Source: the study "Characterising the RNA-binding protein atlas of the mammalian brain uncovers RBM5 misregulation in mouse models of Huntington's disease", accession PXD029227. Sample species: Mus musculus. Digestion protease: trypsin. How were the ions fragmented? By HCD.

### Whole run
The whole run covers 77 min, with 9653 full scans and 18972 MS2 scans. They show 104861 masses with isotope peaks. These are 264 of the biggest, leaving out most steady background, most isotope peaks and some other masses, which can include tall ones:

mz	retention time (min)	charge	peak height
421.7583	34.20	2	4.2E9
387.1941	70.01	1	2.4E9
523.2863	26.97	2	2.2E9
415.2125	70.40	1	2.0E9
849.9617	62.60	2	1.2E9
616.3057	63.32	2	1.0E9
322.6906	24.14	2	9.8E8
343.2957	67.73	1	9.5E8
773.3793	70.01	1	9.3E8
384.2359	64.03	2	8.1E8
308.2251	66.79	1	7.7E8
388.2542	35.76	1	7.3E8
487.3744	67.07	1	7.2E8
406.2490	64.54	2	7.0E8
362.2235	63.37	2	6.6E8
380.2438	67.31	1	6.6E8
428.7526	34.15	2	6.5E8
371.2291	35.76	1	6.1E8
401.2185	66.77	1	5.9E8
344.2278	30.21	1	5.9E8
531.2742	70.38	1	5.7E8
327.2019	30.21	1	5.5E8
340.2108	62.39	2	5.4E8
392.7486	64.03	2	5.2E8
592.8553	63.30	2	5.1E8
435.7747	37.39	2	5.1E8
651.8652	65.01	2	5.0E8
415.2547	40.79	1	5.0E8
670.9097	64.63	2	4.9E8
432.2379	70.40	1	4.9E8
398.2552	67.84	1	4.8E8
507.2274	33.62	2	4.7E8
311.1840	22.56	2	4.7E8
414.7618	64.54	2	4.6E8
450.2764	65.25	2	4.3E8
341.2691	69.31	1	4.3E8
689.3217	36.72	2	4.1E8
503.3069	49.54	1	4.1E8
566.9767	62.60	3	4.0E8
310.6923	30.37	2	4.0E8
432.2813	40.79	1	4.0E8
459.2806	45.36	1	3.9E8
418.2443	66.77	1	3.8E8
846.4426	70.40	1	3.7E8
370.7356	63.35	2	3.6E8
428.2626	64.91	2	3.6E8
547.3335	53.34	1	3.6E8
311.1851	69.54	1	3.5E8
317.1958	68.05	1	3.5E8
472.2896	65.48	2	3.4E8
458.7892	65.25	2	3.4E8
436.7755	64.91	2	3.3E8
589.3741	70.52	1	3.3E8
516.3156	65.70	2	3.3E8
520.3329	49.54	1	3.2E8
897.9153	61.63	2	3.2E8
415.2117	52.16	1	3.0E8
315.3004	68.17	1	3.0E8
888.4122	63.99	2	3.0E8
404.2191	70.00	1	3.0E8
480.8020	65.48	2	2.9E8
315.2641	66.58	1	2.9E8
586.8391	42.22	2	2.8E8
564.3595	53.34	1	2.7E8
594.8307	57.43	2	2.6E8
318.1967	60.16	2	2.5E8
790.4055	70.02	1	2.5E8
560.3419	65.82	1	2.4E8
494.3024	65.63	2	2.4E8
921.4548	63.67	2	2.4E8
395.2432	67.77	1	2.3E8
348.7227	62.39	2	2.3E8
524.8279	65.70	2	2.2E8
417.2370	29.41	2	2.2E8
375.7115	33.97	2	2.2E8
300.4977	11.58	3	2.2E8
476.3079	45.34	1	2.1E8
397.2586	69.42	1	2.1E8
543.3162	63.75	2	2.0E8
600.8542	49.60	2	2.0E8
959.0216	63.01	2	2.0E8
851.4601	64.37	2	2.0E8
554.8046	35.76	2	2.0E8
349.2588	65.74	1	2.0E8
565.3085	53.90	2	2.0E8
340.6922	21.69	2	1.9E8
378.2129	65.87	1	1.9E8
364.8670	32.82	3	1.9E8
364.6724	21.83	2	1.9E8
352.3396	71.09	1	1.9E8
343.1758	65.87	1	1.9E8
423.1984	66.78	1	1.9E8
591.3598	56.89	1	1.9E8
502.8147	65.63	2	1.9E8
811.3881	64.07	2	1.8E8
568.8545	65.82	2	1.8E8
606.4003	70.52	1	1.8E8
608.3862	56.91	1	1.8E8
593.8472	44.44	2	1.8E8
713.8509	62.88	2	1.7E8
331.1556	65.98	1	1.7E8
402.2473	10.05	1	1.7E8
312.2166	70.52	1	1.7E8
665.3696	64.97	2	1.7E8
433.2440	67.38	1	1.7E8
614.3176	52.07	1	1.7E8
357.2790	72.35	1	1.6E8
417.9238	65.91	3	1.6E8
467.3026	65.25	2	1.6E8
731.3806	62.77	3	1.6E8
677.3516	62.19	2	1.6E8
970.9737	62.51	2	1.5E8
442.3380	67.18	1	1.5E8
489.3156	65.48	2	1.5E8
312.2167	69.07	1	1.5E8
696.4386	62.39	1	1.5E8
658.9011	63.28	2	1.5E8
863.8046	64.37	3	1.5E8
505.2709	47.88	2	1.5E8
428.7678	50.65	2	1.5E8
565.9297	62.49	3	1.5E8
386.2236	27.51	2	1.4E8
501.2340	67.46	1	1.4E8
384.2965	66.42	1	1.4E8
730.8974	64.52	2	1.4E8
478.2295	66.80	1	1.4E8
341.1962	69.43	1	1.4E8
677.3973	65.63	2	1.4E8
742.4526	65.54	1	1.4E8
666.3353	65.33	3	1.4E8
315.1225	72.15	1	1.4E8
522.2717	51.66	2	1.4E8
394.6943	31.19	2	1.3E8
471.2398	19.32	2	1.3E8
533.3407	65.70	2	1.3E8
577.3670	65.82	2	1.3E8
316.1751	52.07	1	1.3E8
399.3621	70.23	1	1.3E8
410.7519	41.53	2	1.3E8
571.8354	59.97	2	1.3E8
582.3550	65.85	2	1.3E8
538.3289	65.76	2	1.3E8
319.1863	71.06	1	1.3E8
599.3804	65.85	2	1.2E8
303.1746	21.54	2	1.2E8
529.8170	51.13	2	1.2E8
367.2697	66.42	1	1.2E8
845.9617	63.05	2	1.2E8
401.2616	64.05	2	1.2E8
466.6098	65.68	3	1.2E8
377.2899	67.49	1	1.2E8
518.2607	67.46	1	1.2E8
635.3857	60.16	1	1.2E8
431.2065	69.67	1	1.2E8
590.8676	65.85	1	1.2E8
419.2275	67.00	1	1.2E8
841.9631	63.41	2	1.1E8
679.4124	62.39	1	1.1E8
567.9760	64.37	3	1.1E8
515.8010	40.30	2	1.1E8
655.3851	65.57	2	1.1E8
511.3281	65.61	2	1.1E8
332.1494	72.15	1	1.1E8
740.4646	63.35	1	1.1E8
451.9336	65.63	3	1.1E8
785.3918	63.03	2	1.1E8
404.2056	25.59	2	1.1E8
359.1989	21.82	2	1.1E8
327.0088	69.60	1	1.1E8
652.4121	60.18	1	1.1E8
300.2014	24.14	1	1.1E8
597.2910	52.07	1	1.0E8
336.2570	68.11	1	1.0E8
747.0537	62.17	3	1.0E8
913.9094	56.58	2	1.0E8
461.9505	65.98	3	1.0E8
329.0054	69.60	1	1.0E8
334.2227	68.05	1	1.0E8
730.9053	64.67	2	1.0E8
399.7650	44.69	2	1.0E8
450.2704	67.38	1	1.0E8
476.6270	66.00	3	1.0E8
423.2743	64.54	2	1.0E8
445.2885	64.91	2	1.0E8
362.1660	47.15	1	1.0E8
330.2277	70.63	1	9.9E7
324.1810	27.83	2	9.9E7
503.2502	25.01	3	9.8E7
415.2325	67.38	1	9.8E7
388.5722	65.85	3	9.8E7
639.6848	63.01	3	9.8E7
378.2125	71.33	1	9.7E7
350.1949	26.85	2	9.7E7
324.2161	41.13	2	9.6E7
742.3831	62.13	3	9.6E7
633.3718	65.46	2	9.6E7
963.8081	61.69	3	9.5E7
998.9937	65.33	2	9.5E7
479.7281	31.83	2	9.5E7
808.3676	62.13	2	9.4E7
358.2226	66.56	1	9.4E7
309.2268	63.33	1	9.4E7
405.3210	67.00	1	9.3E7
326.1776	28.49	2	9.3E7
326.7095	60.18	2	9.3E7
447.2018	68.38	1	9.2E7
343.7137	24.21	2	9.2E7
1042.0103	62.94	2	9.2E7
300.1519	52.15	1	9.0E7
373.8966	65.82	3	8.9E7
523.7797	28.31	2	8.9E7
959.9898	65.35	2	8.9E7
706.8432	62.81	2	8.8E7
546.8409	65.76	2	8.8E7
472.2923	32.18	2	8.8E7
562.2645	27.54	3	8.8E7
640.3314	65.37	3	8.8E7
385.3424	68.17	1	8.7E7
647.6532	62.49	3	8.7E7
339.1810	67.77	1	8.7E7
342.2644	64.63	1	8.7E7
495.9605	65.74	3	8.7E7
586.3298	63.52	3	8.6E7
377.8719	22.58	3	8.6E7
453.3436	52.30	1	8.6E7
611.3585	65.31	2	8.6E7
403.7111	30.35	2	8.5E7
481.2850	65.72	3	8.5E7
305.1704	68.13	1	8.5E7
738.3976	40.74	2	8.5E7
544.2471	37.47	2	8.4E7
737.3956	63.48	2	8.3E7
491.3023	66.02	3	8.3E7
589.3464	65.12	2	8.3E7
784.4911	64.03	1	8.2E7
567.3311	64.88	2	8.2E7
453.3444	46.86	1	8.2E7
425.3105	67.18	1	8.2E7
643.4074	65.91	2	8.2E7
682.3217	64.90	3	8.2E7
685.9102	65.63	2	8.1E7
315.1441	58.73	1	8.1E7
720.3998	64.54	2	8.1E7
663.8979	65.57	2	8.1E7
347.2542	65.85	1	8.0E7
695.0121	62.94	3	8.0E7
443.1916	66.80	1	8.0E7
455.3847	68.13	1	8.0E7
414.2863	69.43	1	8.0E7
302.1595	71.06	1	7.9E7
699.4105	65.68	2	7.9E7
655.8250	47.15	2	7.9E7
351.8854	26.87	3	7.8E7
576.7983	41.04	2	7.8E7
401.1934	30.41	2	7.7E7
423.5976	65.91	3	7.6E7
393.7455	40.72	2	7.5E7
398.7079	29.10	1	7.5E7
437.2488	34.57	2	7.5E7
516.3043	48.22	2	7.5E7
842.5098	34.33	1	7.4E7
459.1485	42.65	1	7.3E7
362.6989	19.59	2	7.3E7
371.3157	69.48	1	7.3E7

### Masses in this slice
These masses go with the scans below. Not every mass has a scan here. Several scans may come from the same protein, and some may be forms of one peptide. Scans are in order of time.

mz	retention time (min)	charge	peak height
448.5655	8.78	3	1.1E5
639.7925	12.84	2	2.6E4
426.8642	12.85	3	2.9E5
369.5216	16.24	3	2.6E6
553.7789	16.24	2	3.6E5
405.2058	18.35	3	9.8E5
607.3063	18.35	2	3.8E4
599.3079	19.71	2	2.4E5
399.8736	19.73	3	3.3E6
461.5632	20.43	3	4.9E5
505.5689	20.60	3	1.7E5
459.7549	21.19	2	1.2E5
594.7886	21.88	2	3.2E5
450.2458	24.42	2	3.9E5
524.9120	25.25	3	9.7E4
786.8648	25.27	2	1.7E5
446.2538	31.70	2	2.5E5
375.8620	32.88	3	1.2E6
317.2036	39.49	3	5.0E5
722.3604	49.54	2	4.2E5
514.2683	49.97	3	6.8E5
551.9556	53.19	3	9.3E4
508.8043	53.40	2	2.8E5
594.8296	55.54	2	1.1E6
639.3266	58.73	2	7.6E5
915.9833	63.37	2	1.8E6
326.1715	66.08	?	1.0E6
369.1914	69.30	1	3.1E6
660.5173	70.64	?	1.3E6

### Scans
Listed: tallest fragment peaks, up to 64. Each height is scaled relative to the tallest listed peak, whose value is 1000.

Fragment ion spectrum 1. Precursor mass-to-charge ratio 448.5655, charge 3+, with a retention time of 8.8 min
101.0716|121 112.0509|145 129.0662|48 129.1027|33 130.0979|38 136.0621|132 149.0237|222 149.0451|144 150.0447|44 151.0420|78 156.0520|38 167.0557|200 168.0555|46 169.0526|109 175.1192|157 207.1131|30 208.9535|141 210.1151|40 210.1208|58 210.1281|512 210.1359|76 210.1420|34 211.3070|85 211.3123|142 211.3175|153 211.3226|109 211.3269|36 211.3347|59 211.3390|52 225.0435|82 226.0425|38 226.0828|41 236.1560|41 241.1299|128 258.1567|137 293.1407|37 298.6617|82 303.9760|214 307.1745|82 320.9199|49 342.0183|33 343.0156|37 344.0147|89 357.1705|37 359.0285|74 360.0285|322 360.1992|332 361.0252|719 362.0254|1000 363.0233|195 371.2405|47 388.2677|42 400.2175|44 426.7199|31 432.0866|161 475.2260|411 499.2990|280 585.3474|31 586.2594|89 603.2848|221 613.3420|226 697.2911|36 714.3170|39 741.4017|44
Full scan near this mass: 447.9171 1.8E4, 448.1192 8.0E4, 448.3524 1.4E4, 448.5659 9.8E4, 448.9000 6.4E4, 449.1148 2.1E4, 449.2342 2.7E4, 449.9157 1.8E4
Leading candidate: TRLQNQQN[Deamidated]GQR [99%]
Source protein: Mitochondrial glutamate carrier 1 (Slc25a22, Q9D6M3)
Peak assignments: 101.0716 -> imm. Q; 175.1192 -> y1; 241.1299 -> b2-NH3; 258.1567 -> b2; 298.6617 -> b5-NH3++; 307.1745 -> b5++; 360.1992 -> y3; 371.2405 -> b3; 426.7199 -> b7-NH3++; 475.2260 -> y4; 499.2990 -> b4; 585.3474 -> a5; 586.2594 -> y5-NH3; 603.2848 -> y5; 613.3420 -> b5; 714.3170 -> y6-NH3; 741.4017 -> b6

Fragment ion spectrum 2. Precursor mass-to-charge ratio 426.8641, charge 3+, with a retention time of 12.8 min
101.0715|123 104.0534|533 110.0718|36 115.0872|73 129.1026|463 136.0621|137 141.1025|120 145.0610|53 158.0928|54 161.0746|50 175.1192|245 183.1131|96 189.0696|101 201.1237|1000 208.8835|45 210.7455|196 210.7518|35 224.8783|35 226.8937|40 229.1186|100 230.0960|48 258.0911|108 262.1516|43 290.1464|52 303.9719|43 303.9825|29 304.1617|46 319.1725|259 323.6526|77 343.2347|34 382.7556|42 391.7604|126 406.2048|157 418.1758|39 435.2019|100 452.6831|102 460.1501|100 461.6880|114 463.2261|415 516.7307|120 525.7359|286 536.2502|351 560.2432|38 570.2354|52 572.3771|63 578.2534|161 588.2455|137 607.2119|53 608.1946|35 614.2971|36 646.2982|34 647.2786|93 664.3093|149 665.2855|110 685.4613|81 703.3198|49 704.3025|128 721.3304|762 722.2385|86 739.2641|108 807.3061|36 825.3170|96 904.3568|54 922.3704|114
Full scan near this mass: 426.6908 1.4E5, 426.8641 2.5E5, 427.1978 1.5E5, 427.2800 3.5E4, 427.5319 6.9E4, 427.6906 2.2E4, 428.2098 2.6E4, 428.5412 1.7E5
Leading candidate: DLKPC[Carbamidomethyl]SDGSGSR [99%]
Source protein: Isoform 2 of Synaptotagmin-7 (Syt7, Q9R0N7-2) (or a close relative)
Peak assignments: 145.0610 -> int. GS; 158.0928 -> y1-NH3; 175.1192 -> y1; 201.1237 -> a2; 229.1186 -> b2; 230.0960 -> int. PC[Carbamidomethyl]-CO; 258.0911 -> int. PC[Carbamidomethyl]; 262.1516 -> y2; 319.1725 -> y3; 406.2048 -> y4; 452.6831 -> y9-H2O++; 460.1501 -> int. PC[Carbamidomethyl]SD; 461.6880 -> y9++; 463.2261 -> y5; 516.7307 -> y10-H2O++; 525.7359 -> y10++; 560.2432 -> y6-H2O; 578.2534 -> y6; 614.2971 -> b5; 647.2786 -> y7-H2O; 665.2855 -> y7; 807.3061 -> y8-H2O; 825.3170 -> y8; 904.3568 -> y9-H2O; 922.3704 -> y9

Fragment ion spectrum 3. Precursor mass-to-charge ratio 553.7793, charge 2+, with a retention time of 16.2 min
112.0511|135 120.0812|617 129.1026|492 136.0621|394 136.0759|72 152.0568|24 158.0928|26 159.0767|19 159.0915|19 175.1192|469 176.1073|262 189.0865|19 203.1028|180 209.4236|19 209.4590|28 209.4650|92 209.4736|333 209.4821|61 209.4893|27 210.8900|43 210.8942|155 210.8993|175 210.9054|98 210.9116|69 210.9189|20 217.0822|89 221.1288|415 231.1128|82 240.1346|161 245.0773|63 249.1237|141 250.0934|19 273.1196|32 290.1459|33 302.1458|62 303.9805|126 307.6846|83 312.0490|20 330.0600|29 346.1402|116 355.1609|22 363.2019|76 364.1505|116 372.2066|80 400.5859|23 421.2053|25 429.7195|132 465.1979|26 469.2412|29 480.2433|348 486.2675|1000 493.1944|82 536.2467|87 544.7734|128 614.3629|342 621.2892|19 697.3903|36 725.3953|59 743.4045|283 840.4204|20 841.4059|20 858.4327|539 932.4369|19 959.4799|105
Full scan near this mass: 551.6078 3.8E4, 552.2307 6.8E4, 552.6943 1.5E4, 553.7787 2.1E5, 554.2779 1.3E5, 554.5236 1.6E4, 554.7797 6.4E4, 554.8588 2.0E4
Leading candidate: FTDEKPVDR [99%]
Source protein: Intracellular hyaluronan-binding protein 4 (Habp4, Q9JKS5)
Peak assignments: 120.0812 -> imm. F; 158.0928 -> y1-NH3; 175.1192 -> y1; 189.0865 -> int. TD-CO; 217.0822 -> int. TD; 221.1288 -> a2; 231.1128 -> b2-H2O; 245.0773 -> int. DE; 249.1237 -> b2; 273.1196 -> y2-NH3; 290.1459 -> y2; 302.1458 -> b5-H2O++; 307.6846 -> y5++; 346.1402 -> b3-H2O; 363.2019 -> y6-H2O++; 364.1505 -> b3; 372.2066 -> y6++; 421.2053 -> y7-NH3++; 429.7195 -> y7++; 465.1979 -> a4; 469.2412 -> y4-NH3; 480.2433 -> y8++; 486.2675 -> y4; 493.1944 -> b4; 544.7734 -> p-H2O++; 614.3629 -> y5; 621.2892 -> b5; 725.3953 -> y6-H2O; 743.4045 -> y6; 840.4204 -> y7-H2O; 841.4059 -> y7-NH3; 858.4327 -> y7; 932.4369 -> b8; 959.4799 -> y8

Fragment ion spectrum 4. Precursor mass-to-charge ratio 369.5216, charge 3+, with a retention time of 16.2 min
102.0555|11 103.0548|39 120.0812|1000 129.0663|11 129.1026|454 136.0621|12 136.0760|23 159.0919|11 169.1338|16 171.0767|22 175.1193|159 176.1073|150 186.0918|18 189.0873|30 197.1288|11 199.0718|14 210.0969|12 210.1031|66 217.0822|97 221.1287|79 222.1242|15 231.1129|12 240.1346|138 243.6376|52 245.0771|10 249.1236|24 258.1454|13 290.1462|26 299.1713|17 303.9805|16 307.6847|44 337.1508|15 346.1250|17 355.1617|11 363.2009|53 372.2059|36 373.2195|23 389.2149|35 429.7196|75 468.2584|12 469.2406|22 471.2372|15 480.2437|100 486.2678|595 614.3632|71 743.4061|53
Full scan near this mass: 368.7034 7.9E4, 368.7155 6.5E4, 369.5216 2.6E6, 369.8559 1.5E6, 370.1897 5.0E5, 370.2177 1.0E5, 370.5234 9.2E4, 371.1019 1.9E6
Same neutral mass as scan 3, in a different charge state and at about the same time. Shared peaks include that scan's y2, y4, y5, y5++, y6, y6++, y7++ and y8++.
Leading candidate: FTDEKPVDR [99%]
Source protein: Intracellular hyaluronan-binding protein 4 (Habp4, Q9JKS5)
Peak assignments: 102.0555 -> imm. E; 120.0812 -> imm. F; 169.1338 -> int. PV-CO; 175.1193 -> y1; 189.0873 -> int. TD-CO; 197.1288 -> int. PV; 199.0718 -> int. TD-H2O; 217.0822 -> int. TD; 221.1287 -> a2; 231.1129 -> b2-H2O; 240.1346 -> int. EK-H2O; 243.6376 -> y4++; 245.0771 -> int. DE; 249.1236 -> b2; 258.1454 -> int. EK; 290.1462 -> y2; 299.1713 -> y5-NH3++; 307.6847 -> y5++; 346.1250 -> int. TDE; 363.2009 -> y6-H2O++; 372.2059 -> y6++; 389.2149 -> y3; 429.7196 -> y7++; 468.2584 -> y4-H2O; 469.2406 -> y4-NH3; 471.2372 -> y8-H2O++; 480.2437 -> y8++; 486.2678 -> y4; 614.3632 -> y5; 743.4061 -> y6

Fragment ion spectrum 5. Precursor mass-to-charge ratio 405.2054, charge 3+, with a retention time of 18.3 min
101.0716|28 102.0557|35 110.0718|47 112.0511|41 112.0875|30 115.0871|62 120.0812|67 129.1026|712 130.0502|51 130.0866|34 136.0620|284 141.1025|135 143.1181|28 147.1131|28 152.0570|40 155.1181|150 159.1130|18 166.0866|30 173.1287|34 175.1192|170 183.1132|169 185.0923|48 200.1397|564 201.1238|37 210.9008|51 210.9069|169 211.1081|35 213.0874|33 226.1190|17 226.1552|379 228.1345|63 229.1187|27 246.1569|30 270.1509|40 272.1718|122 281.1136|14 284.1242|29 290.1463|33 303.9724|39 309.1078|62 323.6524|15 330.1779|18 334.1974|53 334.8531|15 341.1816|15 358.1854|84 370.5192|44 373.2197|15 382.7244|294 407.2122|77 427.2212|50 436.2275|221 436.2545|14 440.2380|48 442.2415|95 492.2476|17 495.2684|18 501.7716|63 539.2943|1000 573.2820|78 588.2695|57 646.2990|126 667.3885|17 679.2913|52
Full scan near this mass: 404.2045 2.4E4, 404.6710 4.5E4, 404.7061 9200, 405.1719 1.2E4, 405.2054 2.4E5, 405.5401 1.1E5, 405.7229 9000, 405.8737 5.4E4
Leading candidate: NIDPKP[Oxidation]C[Carbamidomethyl]TPR [90%]
Source protein: DAZ-associated protein 1 (Dazap1, Q9JII5)
Peak assignments: 112.0875 -> imm. R-NH3; 175.1192 -> y1; 200.1397 -> a2; 211.1081 -> b2-NH3; 228.1345 -> b2; 272.1718 -> y2; 323.6524 -> y5++; 341.1816 -> b6++; 373.2197 -> y3; 427.2212 -> y7-H2O++; 436.2275 -> y7++; 646.2990 -> y5

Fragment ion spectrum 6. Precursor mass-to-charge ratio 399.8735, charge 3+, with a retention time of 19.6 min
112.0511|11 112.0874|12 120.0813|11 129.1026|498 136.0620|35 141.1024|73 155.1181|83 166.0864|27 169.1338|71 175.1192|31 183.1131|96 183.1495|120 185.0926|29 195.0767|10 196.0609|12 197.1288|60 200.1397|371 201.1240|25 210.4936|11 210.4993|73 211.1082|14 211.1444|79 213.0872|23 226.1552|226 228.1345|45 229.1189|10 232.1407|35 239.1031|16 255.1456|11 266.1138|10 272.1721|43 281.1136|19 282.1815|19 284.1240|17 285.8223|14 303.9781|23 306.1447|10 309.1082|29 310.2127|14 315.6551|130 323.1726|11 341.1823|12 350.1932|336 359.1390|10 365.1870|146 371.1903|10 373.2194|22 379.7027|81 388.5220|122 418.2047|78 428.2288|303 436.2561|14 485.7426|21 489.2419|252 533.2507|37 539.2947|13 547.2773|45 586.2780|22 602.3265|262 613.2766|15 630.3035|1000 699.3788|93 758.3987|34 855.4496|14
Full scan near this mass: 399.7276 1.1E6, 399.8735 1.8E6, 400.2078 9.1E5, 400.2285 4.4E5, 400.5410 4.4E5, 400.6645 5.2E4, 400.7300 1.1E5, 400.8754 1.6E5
Relative to scan 5, the neutral mass is about 16.00 Da lighter. Shared peaks include scan 5's b2, y1, y2 and y3. Shifted by that mass, divided by the ion's charge: scan 5's y5 to 630.3035, y5++ to 315.6551, y7++ to 428.2288.
Leading candidate: NIDPKPC[Carbamidomethyl]TPR [99%]
Source protein: DAZ-associated protein 1 (Dazap1, Q9JII5)
Peak assignments: 112.0874 -> imm. R-NH3; 175.1192 -> y1; 185.0926 -> int. DP-CO; 200.1397 -> a2; 201.1240 -> int. ID-CO; 211.1082 -> b2-NH3; 213.0872 -> int. DP; 226.1552 -> int. PK; 228.1345 -> b2; 229.1189 -> int. ID; 255.1456 -> y2-NH3; 272.1721 -> y2; 285.8223 -> y7+++; 315.6551 -> y5++; 341.1823 -> int. DPK; 359.1390 -> int. PC[Carbamidomethyl]T; 371.1903 -> y6-NH3++; 373.2194 -> y3; 379.7027 -> y6++; 428.2288 -> y7++; 485.7426 -> y8++; 533.2507 -> y4; 613.2766 -> y5-NH3; 630.3035 -> y5; 758.3987 -> y6; 855.4496 -> y7

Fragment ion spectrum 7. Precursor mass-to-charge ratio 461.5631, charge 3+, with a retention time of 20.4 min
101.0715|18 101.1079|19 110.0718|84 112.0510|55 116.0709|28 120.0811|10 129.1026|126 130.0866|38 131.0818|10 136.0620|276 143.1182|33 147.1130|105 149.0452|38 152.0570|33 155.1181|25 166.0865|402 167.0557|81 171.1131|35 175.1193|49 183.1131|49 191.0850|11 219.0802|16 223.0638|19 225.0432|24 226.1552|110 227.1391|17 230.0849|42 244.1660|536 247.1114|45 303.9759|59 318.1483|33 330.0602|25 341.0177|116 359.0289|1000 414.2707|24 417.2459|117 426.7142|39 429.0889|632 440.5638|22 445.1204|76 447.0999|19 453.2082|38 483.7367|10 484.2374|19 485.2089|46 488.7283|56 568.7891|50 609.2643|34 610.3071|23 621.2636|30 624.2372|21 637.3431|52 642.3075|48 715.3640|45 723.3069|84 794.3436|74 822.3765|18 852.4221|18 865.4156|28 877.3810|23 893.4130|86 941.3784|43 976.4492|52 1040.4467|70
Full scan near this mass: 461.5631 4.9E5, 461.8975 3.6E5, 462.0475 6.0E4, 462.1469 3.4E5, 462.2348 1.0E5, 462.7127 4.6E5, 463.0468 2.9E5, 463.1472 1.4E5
Leading candidate: VM[Oxidation]AVNHGEDAVPK [99%]
Source protein: Late secretory pathway protein AVL9 homolog (Avl9, Q80U56)
Peak assignments: 101.1079 -> imm. K; 110.0718 -> imm. H; 129.1026 -> y1-H2O; 130.0866 -> y1-NH3; 147.1130 -> y1; 183.1131 -> b2-CH4SO; 226.1552 -> y2-H2O; 227.1391 -> y2-NH3; 244.1660 -> y2; 247.1114 -> b2; 318.1483 -> b3; 414.2707 -> y4; 426.7142 -> y8++; 483.7367 -> y9++; 485.2089 -> b9++; 568.7891 -> y11++; 610.3071 -> y12-CH4SO++; 642.3075 -> y12++; 715.3640 -> y7; 852.4221 -> y8; 976.4492 -> b10-CH4SO; 1040.4467 -> b10

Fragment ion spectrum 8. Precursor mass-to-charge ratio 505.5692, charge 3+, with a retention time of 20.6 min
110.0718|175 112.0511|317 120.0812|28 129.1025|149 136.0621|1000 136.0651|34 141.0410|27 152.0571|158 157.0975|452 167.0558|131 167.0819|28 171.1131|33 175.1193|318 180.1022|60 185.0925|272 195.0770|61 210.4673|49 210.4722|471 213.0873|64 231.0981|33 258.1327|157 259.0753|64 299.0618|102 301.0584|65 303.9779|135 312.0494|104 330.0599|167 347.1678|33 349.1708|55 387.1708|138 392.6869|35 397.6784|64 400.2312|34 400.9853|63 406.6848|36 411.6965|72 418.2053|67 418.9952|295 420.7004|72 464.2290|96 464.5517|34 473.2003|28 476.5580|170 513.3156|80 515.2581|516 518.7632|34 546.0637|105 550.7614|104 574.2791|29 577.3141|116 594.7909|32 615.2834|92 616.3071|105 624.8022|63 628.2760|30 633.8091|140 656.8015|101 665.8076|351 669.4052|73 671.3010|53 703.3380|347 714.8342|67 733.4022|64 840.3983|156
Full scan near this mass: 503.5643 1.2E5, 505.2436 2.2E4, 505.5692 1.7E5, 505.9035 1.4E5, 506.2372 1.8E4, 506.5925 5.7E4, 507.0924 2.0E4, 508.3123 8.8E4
Leading candidate: SPTEM[Oxidation]LHSTPAGDR [99%]
Source protein: Transmembrane protein 41B (Tmem41b, Q8K1A5)
Peak assignments: 110.0718 -> imm. H; 157.0975 -> a2; 167.0819 -> b2-H2O; 175.1193 -> y1; 185.0925 -> b2; 213.0873 -> int. TE-H2O; 231.0981 -> int. TE; 258.1327 -> y5++; 347.1678 -> y3; 397.6784 -> b7-H2O++; 406.6848 -> b7++; 411.6965 -> y8-H2O++; 418.2053 -> y4; 420.7004 -> y8++; 476.5580 -> y13+++; 515.2581 -> y5; 518.7632 -> y10-CH4SO++; 550.7614 -> y10++; 615.2834 -> y11++; 616.3071 -> y6; 633.8091 -> y12-CH4SO++; 656.8015 -> y12-H2O++; 665.8076 -> y12++; 703.3380 -> y7; 840.3983 -> y8

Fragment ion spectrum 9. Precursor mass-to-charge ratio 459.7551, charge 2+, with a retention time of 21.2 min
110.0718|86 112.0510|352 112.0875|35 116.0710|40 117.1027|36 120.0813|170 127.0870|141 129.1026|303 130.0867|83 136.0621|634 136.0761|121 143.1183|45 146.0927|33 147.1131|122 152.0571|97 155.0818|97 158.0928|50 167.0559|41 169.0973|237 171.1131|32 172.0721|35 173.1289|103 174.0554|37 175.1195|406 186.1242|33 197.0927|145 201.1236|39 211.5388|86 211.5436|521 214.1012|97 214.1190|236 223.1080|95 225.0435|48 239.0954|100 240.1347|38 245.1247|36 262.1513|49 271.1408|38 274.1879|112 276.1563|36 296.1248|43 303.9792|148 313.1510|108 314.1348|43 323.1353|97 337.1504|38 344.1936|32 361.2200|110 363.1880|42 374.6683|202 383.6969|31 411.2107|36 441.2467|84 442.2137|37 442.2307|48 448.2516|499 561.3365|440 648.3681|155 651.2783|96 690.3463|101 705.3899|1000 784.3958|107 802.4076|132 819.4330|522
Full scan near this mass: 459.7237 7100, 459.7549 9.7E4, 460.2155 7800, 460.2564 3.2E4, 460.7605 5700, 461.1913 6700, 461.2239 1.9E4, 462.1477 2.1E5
Leading candidate: VNGSLSVSR [99%]
Source protein: Protein phosphatase 1E (Ppm1e, Q80TL0)
Peak assignments: 112.0875 -> imm. R-NH3; 158.0928 -> y1-NH3; 172.0721 -> int. NG; 173.1289 -> int. SL-CO; 175.1195 -> y1; 186.1242 -> a2; 197.0927 -> b2-NH3; 201.1236 -> int. SL; 214.1190 -> b2; 245.1247 -> y2-NH3; 262.1513 -> y2; 271.1408 -> b3; 344.1936 -> y3-NH3; 361.2200 -> y3; 448.2516 -> y4; 561.3365 -> y5; 648.3681 -> y6; 705.3899 -> y7; 802.4076 -> y8-NH3; 819.4330 -> y8

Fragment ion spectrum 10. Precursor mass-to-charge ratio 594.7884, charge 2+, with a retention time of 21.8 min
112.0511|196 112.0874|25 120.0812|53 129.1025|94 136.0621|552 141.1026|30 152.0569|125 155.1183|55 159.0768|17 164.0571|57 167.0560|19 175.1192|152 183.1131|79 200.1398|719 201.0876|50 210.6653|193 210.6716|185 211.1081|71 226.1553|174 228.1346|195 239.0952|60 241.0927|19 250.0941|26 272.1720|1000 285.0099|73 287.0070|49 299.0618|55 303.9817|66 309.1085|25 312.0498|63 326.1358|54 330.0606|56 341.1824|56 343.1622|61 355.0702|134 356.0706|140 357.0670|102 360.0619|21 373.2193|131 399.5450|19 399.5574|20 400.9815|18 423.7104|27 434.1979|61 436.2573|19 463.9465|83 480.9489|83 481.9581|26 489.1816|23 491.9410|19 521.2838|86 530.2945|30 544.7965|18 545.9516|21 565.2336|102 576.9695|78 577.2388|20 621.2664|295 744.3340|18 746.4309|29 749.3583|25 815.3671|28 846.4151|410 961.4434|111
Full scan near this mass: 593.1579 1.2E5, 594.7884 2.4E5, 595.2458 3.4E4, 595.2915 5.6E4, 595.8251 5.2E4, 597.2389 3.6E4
Relative to scan 6, this peptide measures about 9.04 Da lighter. Shared peaks include that scan's b2, y1, y2 and y3. Moved by the same mass, divided by the ion's charge: that scan's y5 to 621.2664, y6 to 749.3583, y7 to 846.4151, y7++ to 423.7104.
Leading candidate: NIDPKPC[Trioxidation]TPR [90%]
Source protein: DAZ-associated protein 1 (Dazap1, Q9JII5)
Peak assignments: 112.0874 -> imm. R-NH3; 175.1192 -> y1; 200.1398 -> a2; 211.1081 -> b2-NH3; 226.1553 -> int. PK; 228.1346 -> b2; 272.1720 -> y2; 326.1358 -> b3-NH3; 341.1824 -> int. DPK; 343.1622 -> b3; 373.2193 -> y3; 423.7104 -> y7++; 621.2664 -> y5; 749.3583 -> y6; 846.4151 -> y7; 961.4434 -> y8

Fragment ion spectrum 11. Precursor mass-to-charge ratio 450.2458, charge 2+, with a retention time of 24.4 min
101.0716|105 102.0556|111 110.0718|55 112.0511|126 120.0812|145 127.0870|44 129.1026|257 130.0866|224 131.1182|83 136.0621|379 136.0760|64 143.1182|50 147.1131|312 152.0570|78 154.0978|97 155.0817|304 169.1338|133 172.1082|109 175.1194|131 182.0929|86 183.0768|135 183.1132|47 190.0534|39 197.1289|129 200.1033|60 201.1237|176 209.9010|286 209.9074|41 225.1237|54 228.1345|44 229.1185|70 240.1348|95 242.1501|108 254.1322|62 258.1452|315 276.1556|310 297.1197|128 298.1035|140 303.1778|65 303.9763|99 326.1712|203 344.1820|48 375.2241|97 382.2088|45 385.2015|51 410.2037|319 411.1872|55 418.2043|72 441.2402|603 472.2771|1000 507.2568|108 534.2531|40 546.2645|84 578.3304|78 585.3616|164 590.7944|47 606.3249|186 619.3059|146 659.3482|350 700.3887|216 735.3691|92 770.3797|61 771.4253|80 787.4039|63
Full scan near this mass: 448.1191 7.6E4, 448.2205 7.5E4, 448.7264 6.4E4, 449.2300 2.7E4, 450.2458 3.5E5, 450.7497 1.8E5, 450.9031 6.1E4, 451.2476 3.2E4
Leading candidate: QADLPVEK [99%]
Source protein: Intracellular hyaluronan-binding protein 4 (Habp4, Q9JKS5)
Peak assignments: 101.0716 -> a1; 102.0556 -> imm. E; 129.1026 -> y1-H2O; 130.0866 -> y1-NH3; 147.1131 -> y1; 169.1338 -> int. PV-CO; 172.1082 -> a2; 182.0929 -> b2-H2O; 183.0768 -> b2-NH3; 197.1289 -> int. PV; 200.1033 -> b2; 201.1237 -> int. DL-CO; 229.1185 -> int. DL; 258.1452 -> y2-H2O; 276.1556 -> y2; 297.1197 -> b3-H2O; 298.1035 -> b3-NH3; 326.1712 -> int. DLP; 375.2241 -> y3; 410.2037 -> b4-H2O; 411.1872 -> b4-NH3; 441.2402 -> p-H2O++; 472.2771 -> y4; 507.2568 -> b5-H2O; 585.3616 -> y5; 606.3249 -> b6-H2O; 700.3887 -> y6; 735.3691 -> b7-H2O; 771.4253 -> y7

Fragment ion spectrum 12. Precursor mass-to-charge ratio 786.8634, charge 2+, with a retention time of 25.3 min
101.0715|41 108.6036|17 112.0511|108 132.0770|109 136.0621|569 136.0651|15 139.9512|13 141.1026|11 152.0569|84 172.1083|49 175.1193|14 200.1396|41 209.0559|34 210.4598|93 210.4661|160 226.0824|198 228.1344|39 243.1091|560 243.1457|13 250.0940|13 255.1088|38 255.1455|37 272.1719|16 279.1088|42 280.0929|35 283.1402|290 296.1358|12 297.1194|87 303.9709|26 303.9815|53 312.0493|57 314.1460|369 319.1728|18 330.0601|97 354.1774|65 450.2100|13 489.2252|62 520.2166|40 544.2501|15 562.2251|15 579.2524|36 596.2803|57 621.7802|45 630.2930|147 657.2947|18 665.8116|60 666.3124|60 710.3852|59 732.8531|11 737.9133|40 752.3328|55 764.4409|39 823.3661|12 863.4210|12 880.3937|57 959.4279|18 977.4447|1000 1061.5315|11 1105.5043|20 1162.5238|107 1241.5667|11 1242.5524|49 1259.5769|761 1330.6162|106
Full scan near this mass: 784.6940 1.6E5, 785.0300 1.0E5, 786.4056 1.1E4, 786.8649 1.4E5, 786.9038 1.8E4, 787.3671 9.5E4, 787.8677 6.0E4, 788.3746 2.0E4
Leading candidate: NQAPGQPGASQW[Dioxidation]GSR [90%]
Source protein: DAZ-associated protein 1 (Dazap1, Q9JII5)
Peak assignments: 101.0715 -> imm. Q; 175.1193 -> y1; 226.0824 -> b2-NH3; 243.1091 -> b2; 283.1402 -> int. PGQ; 296.1358 -> b3-H2O; 297.1194 -> b3-NH3; 314.1460 -> b3; 319.1728 -> y3; 354.1774 -> int. QAPG; 450.2100 -> b5-H2O; 489.2252 -> y9++; 520.2166 -> y4-NH3; 544.2501 -> y10-H2O++; 579.2524 -> b6-NH3; 596.2803 -> b6; 621.7802 -> y12-NH3++; 630.2930 -> y12++; 657.2947 -> y13-NH3++; 665.8116 -> y13++; 666.3124 -> y13++ iso1; 752.3328 -> y6; 823.3661 -> y7; 880.3937 -> y8; 959.4279 -> y9-H2O; 977.4447 -> y9; 1105.5043 -> y10; 1162.5238 -> y11; 1241.5667 -> y12-H2O; 1242.5524 -> y12-NH3; 1259.5769 -> y12; 1330.6162 -> y13

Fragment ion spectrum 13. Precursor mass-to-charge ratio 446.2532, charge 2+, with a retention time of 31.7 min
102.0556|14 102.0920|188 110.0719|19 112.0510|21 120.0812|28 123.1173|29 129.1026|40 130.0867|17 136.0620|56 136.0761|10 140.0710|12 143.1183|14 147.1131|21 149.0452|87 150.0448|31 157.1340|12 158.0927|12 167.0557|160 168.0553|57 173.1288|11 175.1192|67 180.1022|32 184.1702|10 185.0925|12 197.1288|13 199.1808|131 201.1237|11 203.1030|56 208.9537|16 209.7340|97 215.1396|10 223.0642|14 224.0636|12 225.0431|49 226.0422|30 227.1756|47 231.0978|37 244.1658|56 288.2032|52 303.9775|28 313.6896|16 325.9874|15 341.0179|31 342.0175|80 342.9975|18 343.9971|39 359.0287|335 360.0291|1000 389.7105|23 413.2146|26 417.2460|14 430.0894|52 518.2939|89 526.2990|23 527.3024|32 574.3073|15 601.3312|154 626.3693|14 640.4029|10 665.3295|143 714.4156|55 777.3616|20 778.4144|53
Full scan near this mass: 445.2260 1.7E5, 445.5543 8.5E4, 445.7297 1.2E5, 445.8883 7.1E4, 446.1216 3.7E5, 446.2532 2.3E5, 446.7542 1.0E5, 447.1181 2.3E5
Leading candidate: ILM[Oxidation]TELR [99%]
Source protein: DmX-like protein 2 (Dmxl2, Q8BPN8)
Peak assignments: 102.0556 -> imm. E; 158.0927 -> y1-NH3; 175.1192 -> y1; 199.1808 -> a2; 227.1756 -> b2; 288.2032 -> y2; 389.7105 -> y6++; 417.2460 -> y3; 518.2939 -> y4; 601.3312 -> y5-CH4SO; 665.3295 -> y5; 714.4156 -> y6-CH4SO; 778.4144 -> y6

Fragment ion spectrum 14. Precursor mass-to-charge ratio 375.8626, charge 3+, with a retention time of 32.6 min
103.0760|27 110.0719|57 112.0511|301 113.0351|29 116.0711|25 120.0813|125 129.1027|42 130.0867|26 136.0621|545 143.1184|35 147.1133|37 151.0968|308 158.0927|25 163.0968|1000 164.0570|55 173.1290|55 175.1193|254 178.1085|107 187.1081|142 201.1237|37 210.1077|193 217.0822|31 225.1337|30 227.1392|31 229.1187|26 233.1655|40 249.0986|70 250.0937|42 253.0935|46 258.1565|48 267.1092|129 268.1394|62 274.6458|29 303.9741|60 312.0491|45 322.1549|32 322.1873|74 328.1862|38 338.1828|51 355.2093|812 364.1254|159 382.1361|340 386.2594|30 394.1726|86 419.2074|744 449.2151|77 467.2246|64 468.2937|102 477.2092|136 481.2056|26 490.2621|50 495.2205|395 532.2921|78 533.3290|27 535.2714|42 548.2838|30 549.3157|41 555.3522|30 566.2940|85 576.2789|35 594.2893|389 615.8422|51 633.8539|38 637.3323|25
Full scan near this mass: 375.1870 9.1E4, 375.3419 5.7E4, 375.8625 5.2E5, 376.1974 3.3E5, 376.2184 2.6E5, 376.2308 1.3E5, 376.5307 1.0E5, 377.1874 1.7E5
Leading candidate: EHDLVLPM[Oxidation]R [99%]
Source protein: Fatty acid synthase (Fasn, P19096)
Peak assignments: 110.0719 -> imm. H; 158.0927 -> y1-NH3; 175.1193 -> y1; 178.1085 -> y3-CH4SO++; 210.1077 -> y3++; 249.0986 -> b2-H2O; 258.1565 -> y2-CH4SO; 267.1092 -> b2; 322.1549 -> y2; 328.1862 -> int. DLV; 355.2093 -> y3-CH4SO; 364.1254 -> b3-H2O; 382.1361 -> b3; 419.2074 -> y3; 467.2246 -> b8-H2O++; 468.2937 -> y4-CH4SO; 477.2092 -> b4-H2O; 495.2205 -> b4; 532.2921 -> y4; 566.2940 -> a5; 576.2789 -> b5-H2O; 594.2893 -> b5

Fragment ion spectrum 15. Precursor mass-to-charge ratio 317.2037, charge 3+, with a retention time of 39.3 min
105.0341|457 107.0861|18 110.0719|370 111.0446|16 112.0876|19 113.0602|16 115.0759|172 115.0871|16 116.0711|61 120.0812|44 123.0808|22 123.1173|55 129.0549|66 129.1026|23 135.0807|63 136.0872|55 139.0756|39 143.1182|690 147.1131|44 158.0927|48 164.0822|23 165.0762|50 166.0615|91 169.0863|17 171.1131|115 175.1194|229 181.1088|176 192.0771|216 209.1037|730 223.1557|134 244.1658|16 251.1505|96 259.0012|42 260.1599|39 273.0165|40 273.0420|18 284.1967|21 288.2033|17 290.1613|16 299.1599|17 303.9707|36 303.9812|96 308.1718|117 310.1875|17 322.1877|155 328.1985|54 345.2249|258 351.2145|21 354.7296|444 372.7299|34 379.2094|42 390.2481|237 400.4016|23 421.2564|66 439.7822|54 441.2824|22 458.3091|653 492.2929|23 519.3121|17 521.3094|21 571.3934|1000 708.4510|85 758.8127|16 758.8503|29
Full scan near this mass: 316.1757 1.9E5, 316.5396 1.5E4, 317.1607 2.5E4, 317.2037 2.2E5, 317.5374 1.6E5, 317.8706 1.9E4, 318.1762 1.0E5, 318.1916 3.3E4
Leading candidate: AVAHILGIR [99%]
Source protein: Fatty acid synthase (Fasn, P19096)
Peak assignments: 110.0719 -> imm. H; 112.0876 -> imm. R-NH3; 143.1182 -> a2; 158.0927 -> y1-NH3; 171.1131 -> b2; 175.1194 -> y1; 181.1088 -> int. AH-CO; 209.1037 -> int. AH; 223.1557 -> int. HI-CO; 251.1505 -> int. HI; 284.1967 -> int. ILG; 288.2033 -> y2; 308.1718 -> int. VAH; 322.1877 -> int. AHI; 328.1985 -> y3-NH3; 345.2249 -> y3; 351.2145 -> a4; 354.7296 -> y6++; 379.2094 -> b4; 390.2481 -> y7++; 421.2564 -> int. VAHI; 439.7822 -> y8++; 441.2824 -> y4-NH3; 458.3091 -> y4; 492.2929 -> b5; 571.3934 -> y5; 708.4510 -> y6

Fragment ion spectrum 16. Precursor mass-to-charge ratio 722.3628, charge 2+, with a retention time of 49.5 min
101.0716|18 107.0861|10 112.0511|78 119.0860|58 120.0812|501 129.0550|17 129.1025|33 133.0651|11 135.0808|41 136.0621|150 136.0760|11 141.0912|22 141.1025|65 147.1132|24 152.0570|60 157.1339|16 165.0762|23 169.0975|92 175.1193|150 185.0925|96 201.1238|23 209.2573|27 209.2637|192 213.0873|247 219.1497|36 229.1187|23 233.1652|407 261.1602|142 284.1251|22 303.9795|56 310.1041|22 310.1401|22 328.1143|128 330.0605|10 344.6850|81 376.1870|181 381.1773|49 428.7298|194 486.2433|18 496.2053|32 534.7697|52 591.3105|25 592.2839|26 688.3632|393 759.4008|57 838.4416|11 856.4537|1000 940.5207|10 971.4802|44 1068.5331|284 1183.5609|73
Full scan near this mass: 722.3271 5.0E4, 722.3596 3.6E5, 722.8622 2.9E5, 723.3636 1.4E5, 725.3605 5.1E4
Leading candidate: FLDPDPAPSTLDR [99%]
Source protein: NAC-alpha domain-containing protein 1 (Nacad, Q5SWP3)
Peak assignments: 120.0812 -> imm. F; 141.1025 -> int. PA-CO; 169.0975 -> int. PA; 175.1193 -> y1; 185.0925 -> int. PS; 201.1238 -> int. LD-CO; 213.0873 -> int. DP; 229.1187 -> int. LD; 233.1652 -> a2; 261.1602 -> b2; 284.1251 -> int. DPA; 310.1401 -> int. PDP; 328.1143 -> int. DPD; 344.6850 -> y6++; 376.1870 -> b3; 381.1773 -> int. PDPA; 428.7298 -> y8++; 486.2433 -> y9++; 534.7697 -> y10++; 591.3105 -> y5; 592.2839 -> y11++; 688.3632 -> y6; 759.4008 -> y7; 838.4416 -> y8-H2O; 856.4537 -> y8; 971.4802 -> y9; 1068.5331 -> y10; 1183.5609 -> y11

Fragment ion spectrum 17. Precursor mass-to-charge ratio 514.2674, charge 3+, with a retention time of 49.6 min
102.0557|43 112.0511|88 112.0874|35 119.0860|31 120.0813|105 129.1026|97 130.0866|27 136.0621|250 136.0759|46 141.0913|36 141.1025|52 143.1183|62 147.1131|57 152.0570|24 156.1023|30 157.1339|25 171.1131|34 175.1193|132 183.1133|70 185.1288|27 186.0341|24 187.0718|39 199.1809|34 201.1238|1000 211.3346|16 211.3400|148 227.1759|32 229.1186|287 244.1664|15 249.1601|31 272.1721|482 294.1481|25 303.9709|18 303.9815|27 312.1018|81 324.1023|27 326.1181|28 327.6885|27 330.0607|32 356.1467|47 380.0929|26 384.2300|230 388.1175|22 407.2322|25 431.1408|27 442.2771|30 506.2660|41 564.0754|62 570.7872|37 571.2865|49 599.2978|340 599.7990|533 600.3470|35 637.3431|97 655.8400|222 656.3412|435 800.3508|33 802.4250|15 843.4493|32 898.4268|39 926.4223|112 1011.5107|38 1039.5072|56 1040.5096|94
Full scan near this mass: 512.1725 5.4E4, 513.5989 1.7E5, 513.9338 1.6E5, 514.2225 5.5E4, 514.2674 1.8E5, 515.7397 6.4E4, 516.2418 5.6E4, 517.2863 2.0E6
Leading candidate: no reliable match

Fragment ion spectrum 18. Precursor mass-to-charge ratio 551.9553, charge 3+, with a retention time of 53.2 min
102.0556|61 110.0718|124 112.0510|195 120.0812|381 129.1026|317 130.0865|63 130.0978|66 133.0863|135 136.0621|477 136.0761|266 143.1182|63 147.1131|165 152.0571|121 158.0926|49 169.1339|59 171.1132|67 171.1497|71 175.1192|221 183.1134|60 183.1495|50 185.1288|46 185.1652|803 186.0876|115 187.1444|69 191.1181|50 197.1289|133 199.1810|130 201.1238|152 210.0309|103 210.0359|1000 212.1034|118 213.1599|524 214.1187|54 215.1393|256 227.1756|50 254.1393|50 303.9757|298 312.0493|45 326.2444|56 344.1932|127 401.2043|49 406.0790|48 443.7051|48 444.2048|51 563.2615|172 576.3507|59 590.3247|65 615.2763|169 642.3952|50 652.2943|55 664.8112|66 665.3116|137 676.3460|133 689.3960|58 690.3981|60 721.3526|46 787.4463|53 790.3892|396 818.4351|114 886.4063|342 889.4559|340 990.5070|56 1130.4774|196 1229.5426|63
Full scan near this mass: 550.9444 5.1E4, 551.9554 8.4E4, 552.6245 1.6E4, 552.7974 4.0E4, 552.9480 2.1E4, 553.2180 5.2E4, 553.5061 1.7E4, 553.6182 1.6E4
Leading candidate: VLLVVDEPHTDW[Dioxidation]AK [85%]; alternatively none of these [15%]
Source protein: Synapsin-2 (Syn2, Q64332)
Peak assignments: 102.0556 -> imm. E; 110.0718 -> imm. H; 129.1026 -> y1-H2O; 130.0865 -> y1-NH3; 147.1131 -> y1; 185.1652 -> a2; 201.1238 -> y2-NH3; 213.1599 -> b2; 326.2444 -> b3; 443.7051 -> y7++; 444.2048 -> y7++ iso1; 615.2763 -> y10++; 652.2943 -> y5; 664.8112 -> y11++; 721.3526 -> y12++; 886.4063 -> y7; 1130.4774 -> y9; 1229.5426 -> y10

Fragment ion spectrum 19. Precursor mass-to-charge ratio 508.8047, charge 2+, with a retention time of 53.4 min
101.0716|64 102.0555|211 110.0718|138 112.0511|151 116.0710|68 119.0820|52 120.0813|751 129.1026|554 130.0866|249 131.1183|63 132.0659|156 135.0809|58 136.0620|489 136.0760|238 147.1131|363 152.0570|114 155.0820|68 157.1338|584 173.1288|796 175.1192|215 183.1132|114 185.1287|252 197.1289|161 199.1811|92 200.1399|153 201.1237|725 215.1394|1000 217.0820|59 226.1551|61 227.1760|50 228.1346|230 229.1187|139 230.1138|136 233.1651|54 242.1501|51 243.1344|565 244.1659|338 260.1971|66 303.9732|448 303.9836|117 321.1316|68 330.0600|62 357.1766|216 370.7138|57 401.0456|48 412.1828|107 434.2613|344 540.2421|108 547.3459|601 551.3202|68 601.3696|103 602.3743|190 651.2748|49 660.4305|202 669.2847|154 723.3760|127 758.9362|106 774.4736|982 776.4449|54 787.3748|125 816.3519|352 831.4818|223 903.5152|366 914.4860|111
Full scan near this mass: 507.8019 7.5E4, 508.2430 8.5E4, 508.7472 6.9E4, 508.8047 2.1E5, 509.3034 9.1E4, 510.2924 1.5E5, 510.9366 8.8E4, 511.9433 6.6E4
Leading candidate: LENIISSLK [99%]
Source protein: Intermembrane lipid transfer protein VPS13A (Vps13a, Q5H8C4)
Peak assignments: 102.0555 -> imm. E; 129.1026 -> y1-H2O; 130.0866 -> y1-NH3; 147.1131 -> y1; 215.1394 -> a2; 243.1344 -> b2; 260.1971 -> y2; 357.1766 -> b3; 434.2613 -> y4; 547.3459 -> y5; 660.4305 -> y6; 774.4736 -> y7; 903.5152 -> y8

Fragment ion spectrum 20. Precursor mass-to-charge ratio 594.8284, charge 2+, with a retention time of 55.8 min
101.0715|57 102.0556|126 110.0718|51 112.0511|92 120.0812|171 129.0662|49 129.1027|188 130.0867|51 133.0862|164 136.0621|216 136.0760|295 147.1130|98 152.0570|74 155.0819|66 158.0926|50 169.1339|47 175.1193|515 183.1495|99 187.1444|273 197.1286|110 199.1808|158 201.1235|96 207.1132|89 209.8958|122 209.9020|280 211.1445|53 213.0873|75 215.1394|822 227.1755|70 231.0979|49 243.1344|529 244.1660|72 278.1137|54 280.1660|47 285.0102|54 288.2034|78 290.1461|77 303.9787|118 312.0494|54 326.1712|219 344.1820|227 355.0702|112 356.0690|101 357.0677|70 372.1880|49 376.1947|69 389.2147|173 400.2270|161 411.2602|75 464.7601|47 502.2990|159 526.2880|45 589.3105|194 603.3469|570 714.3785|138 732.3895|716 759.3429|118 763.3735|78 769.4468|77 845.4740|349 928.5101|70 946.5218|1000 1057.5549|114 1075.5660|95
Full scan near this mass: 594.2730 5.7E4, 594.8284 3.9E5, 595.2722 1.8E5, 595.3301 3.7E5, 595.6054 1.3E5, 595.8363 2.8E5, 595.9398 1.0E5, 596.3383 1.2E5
Leading candidate: LETLETIVDR [99%]
Source protein: 5'-AMP-activated protein kinase subunit gamma-2 (Prkag2, Q91WG5)
Peak assignments: 102.0556 -> imm. E; 158.0926 -> y1-NH3; 175.1193 -> y1; 213.0873 -> int. ET-H2O; 215.1394 -> a2; 231.0979 -> int. ET; 243.1344 -> b2; 290.1461 -> y2; 326.1712 -> b3-H2O; 344.1820 -> b3; 372.1880 -> y3-NH3; 389.2147 -> y3; 464.7601 -> y8-H2O++; 502.2990 -> y4; 603.3469 -> y5; 714.3785 -> y6-H2O; 732.3895 -> y6; 845.4740 -> y7; 928.5101 -> y8-H2O; 946.5218 -> y8; 1057.5549 -> y9-H2O; 1075.5660 -> y9

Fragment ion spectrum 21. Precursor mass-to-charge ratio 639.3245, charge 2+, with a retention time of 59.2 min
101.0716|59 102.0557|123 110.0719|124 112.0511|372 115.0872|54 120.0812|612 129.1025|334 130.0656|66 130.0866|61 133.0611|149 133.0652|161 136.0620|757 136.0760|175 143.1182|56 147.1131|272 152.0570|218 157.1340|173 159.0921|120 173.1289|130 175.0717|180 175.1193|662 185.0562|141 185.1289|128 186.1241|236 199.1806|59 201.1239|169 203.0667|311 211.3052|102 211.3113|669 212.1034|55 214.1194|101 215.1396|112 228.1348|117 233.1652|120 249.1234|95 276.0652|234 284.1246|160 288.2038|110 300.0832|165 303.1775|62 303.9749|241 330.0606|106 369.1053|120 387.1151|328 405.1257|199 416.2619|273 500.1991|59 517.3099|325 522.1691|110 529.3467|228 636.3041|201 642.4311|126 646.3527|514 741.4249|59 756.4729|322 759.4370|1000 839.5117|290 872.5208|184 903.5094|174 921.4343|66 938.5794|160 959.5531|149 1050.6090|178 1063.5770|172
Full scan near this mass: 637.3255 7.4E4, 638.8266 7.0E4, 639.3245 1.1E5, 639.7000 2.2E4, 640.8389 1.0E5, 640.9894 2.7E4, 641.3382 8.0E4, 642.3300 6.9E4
Leading candidate: DC[Carbamidomethyl]VM[Oxidation]NLIQLR [99%]
Source protein: Intermembrane lipid transfer protein VPS13A (Vps13a, Q5H8C4)
Peak assignments: 101.0716 -> imm. Q; 175.1193 -> y1; 276.0652 -> b2; 288.2038 -> y2; 416.2619 -> y3; 522.1691 -> b4; 529.3467 -> y4; 642.4311 -> y5; 756.4729 -> y6; 839.5117 -> y7-CH4SO; 903.5094 -> y7; 938.5794 -> y8-CH4SO
Probable second peptide in the scan: DSDSILETLQR, 2+, precursor 638.82. Ions: 203.0667 -> b2; 303.1775 -> y2; 405.1257 -> b4; 517.3099 -> y4; 646.3527 -> y5; 759.4370 -> y6; 872.5208 -> y7; 959.5531 -> y8

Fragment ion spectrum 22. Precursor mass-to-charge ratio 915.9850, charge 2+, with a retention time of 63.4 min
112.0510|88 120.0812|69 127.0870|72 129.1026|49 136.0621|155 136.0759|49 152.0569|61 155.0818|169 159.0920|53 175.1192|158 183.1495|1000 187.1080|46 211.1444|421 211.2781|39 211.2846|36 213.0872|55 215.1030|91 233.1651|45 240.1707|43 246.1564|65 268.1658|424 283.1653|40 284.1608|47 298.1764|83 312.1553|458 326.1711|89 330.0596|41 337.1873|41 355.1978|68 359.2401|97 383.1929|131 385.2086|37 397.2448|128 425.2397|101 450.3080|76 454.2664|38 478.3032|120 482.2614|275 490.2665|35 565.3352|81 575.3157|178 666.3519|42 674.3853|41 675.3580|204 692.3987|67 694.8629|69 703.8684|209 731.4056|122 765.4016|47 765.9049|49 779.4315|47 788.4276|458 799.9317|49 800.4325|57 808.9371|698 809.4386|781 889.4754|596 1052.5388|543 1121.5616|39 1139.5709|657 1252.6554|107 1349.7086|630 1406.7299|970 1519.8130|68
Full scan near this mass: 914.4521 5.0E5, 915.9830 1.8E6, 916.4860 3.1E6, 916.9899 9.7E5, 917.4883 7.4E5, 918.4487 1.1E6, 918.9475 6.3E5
Leading candidate: VDPIGPLSYTGGVSELAR [99%]
Source protein: DmX-like protein 2 (Dmxl2, Q8BPN8)
Peak assignments: 127.0870 -> int. GP-CO; 136.0759 -> imm. Y; 155.0818 -> int. GP; 175.1192 -> y1; 183.1495 -> int. PI-CO; 187.1080 -> a2; 211.1444 -> int. PI; 213.0872 -> int. DP; 215.1030 -> b2; 246.1564 -> y2; 268.1658 -> int. PIG; 284.1608 -> a3; 298.1764 -> int. PLS; 312.1553 -> b3; 326.1711 -> int. DPI; 355.1978 -> int. GPLS; 359.2401 -> y3; 383.1929 -> int. DPIG; 397.2448 -> a4; 425.2397 -> b4; 454.2664 -> a5; 478.3032 -> int. PIGPL; 482.2614 -> b5; 565.3352 -> int. PIGPLS; 575.3157 -> y5; 666.3519 -> y13-H2O++; 674.3853 -> y6; 675.3580 -> y13++; 692.3987 -> b7; 694.8629 -> y14-H2O++; 703.8684 -> y14++; 731.4056 -> y7; 779.4315 -> b8; 788.4276 -> y8; 799.9317 -> y16-H2O++; 800.4325 -> y16-H2O++ iso1; 808.9371 -> y16++; 809.4386 -> y16++ iso1; 889.4754 -> y9; 1052.5388 -> y10; 1121.5616 -> y11-H2O; 1139.5709 -> y11; 1252.6554 -> y12; 1349.7086 -> y13; 1406.7299 -> y14; 1519.8130 -> y15

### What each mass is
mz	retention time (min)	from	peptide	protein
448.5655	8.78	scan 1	TRLQNQQN[Deamidated]GQR	Slc25a22
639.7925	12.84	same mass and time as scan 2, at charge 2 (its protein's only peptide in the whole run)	DLKPC[Carbamidomethyl]SDGSGSR	Syt7 (or a close relative) (rests on one peptide)
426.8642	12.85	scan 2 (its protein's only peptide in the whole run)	DLKPC[Carbamidomethyl]SDGSGSR	Syt7 (or a close relative) (rests on one peptide)
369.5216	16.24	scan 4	FTDEKPVDR	Habp4
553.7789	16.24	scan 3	FTDEKPVDR	Habp4
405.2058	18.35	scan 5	NIDPKP[Oxidation]C[Carbamidomethyl]TPR	Dazap1
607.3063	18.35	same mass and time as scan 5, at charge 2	NIDPKP[Oxidation]C[Carbamidomethyl]TPR	Dazap1
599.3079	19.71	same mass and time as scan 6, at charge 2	NIDPKPC[Carbamidomethyl]TPR	Dazap1
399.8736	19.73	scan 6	NIDPKPC[Carbamidomethyl]TPR	Dazap1
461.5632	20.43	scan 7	VM[Oxidation]AVNHGEDAVPK	Avl9
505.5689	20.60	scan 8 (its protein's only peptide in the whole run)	SPTEM[Oxidation]LHSTPAGDR	Tmem41b (rests on one peptide)
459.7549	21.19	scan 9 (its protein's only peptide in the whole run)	VNGSLSVSR	Ppm1e (rests on one peptide)
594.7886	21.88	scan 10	NIDPKPC[Trioxidation]TPR	Dazap1
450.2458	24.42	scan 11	QADLPVEK	Habp4
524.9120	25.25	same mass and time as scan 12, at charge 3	NQAPGQPGASQW[Dioxidation]GSR	Dazap1
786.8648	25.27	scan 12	NQAPGQPGASQW[Dioxidation]GSR	Dazap1
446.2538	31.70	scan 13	ILM[Oxidation]TELR	Dmxl2
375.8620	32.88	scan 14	EHDLVLPM[Oxidation]R	Fasn
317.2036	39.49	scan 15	AVAHILGIR	Fasn
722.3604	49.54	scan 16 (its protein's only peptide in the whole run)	FLDPDPAPSTLDR	Nacad (rests on one peptide)
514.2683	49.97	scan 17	unknown	-
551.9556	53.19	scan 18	VLLVVDEPHTDW[Dioxidation]AK	Syn2
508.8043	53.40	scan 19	LENIISSLK	Vps13a
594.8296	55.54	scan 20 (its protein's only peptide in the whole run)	LETLETIVDR	Prkag2 (rests on one peptide)
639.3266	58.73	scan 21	DC[Carbamidomethyl]VM[Oxidation]NLIQLR	Vps13a
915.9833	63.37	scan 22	VDPIGPLSYTGGVSELAR	Dmxl2
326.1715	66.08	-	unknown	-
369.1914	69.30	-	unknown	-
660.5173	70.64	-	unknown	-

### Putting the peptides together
- Scans 3, 4 and 11: 2 peptides of Intracellular hyaluronan-binding protein 4 (Habp4, Q9JKS5). These scans cover residues 158-174 of its 411 residues.
- Scans 5, 6, 10 and 12: 2 peptides of DAZ-associated protein 1 (Dazap1, Q9JII5). These scans cover residues 79-88 and 195-209 of its 406 residues.
- Scans 13 and 22: 2 peptides of DmX-like protein 2 (Dmxl2, Q8BPN8). These scans cover residues 729-746 and 2045-2051 of its 3032 residues.
- Scans 14 and 15: 2 peptides of Fatty acid synthase (Fasn, P19096). These scans cover residues 2124-2132 and 2163-2171 of its 2504 residues.
- Scans 19 and 21: 2 peptides of Intermembrane lipid transfer protein VPS13A (Vps13a, Q5H8C4). These scans cover residues 869-878 and 1426-1434 of its 3166 residues.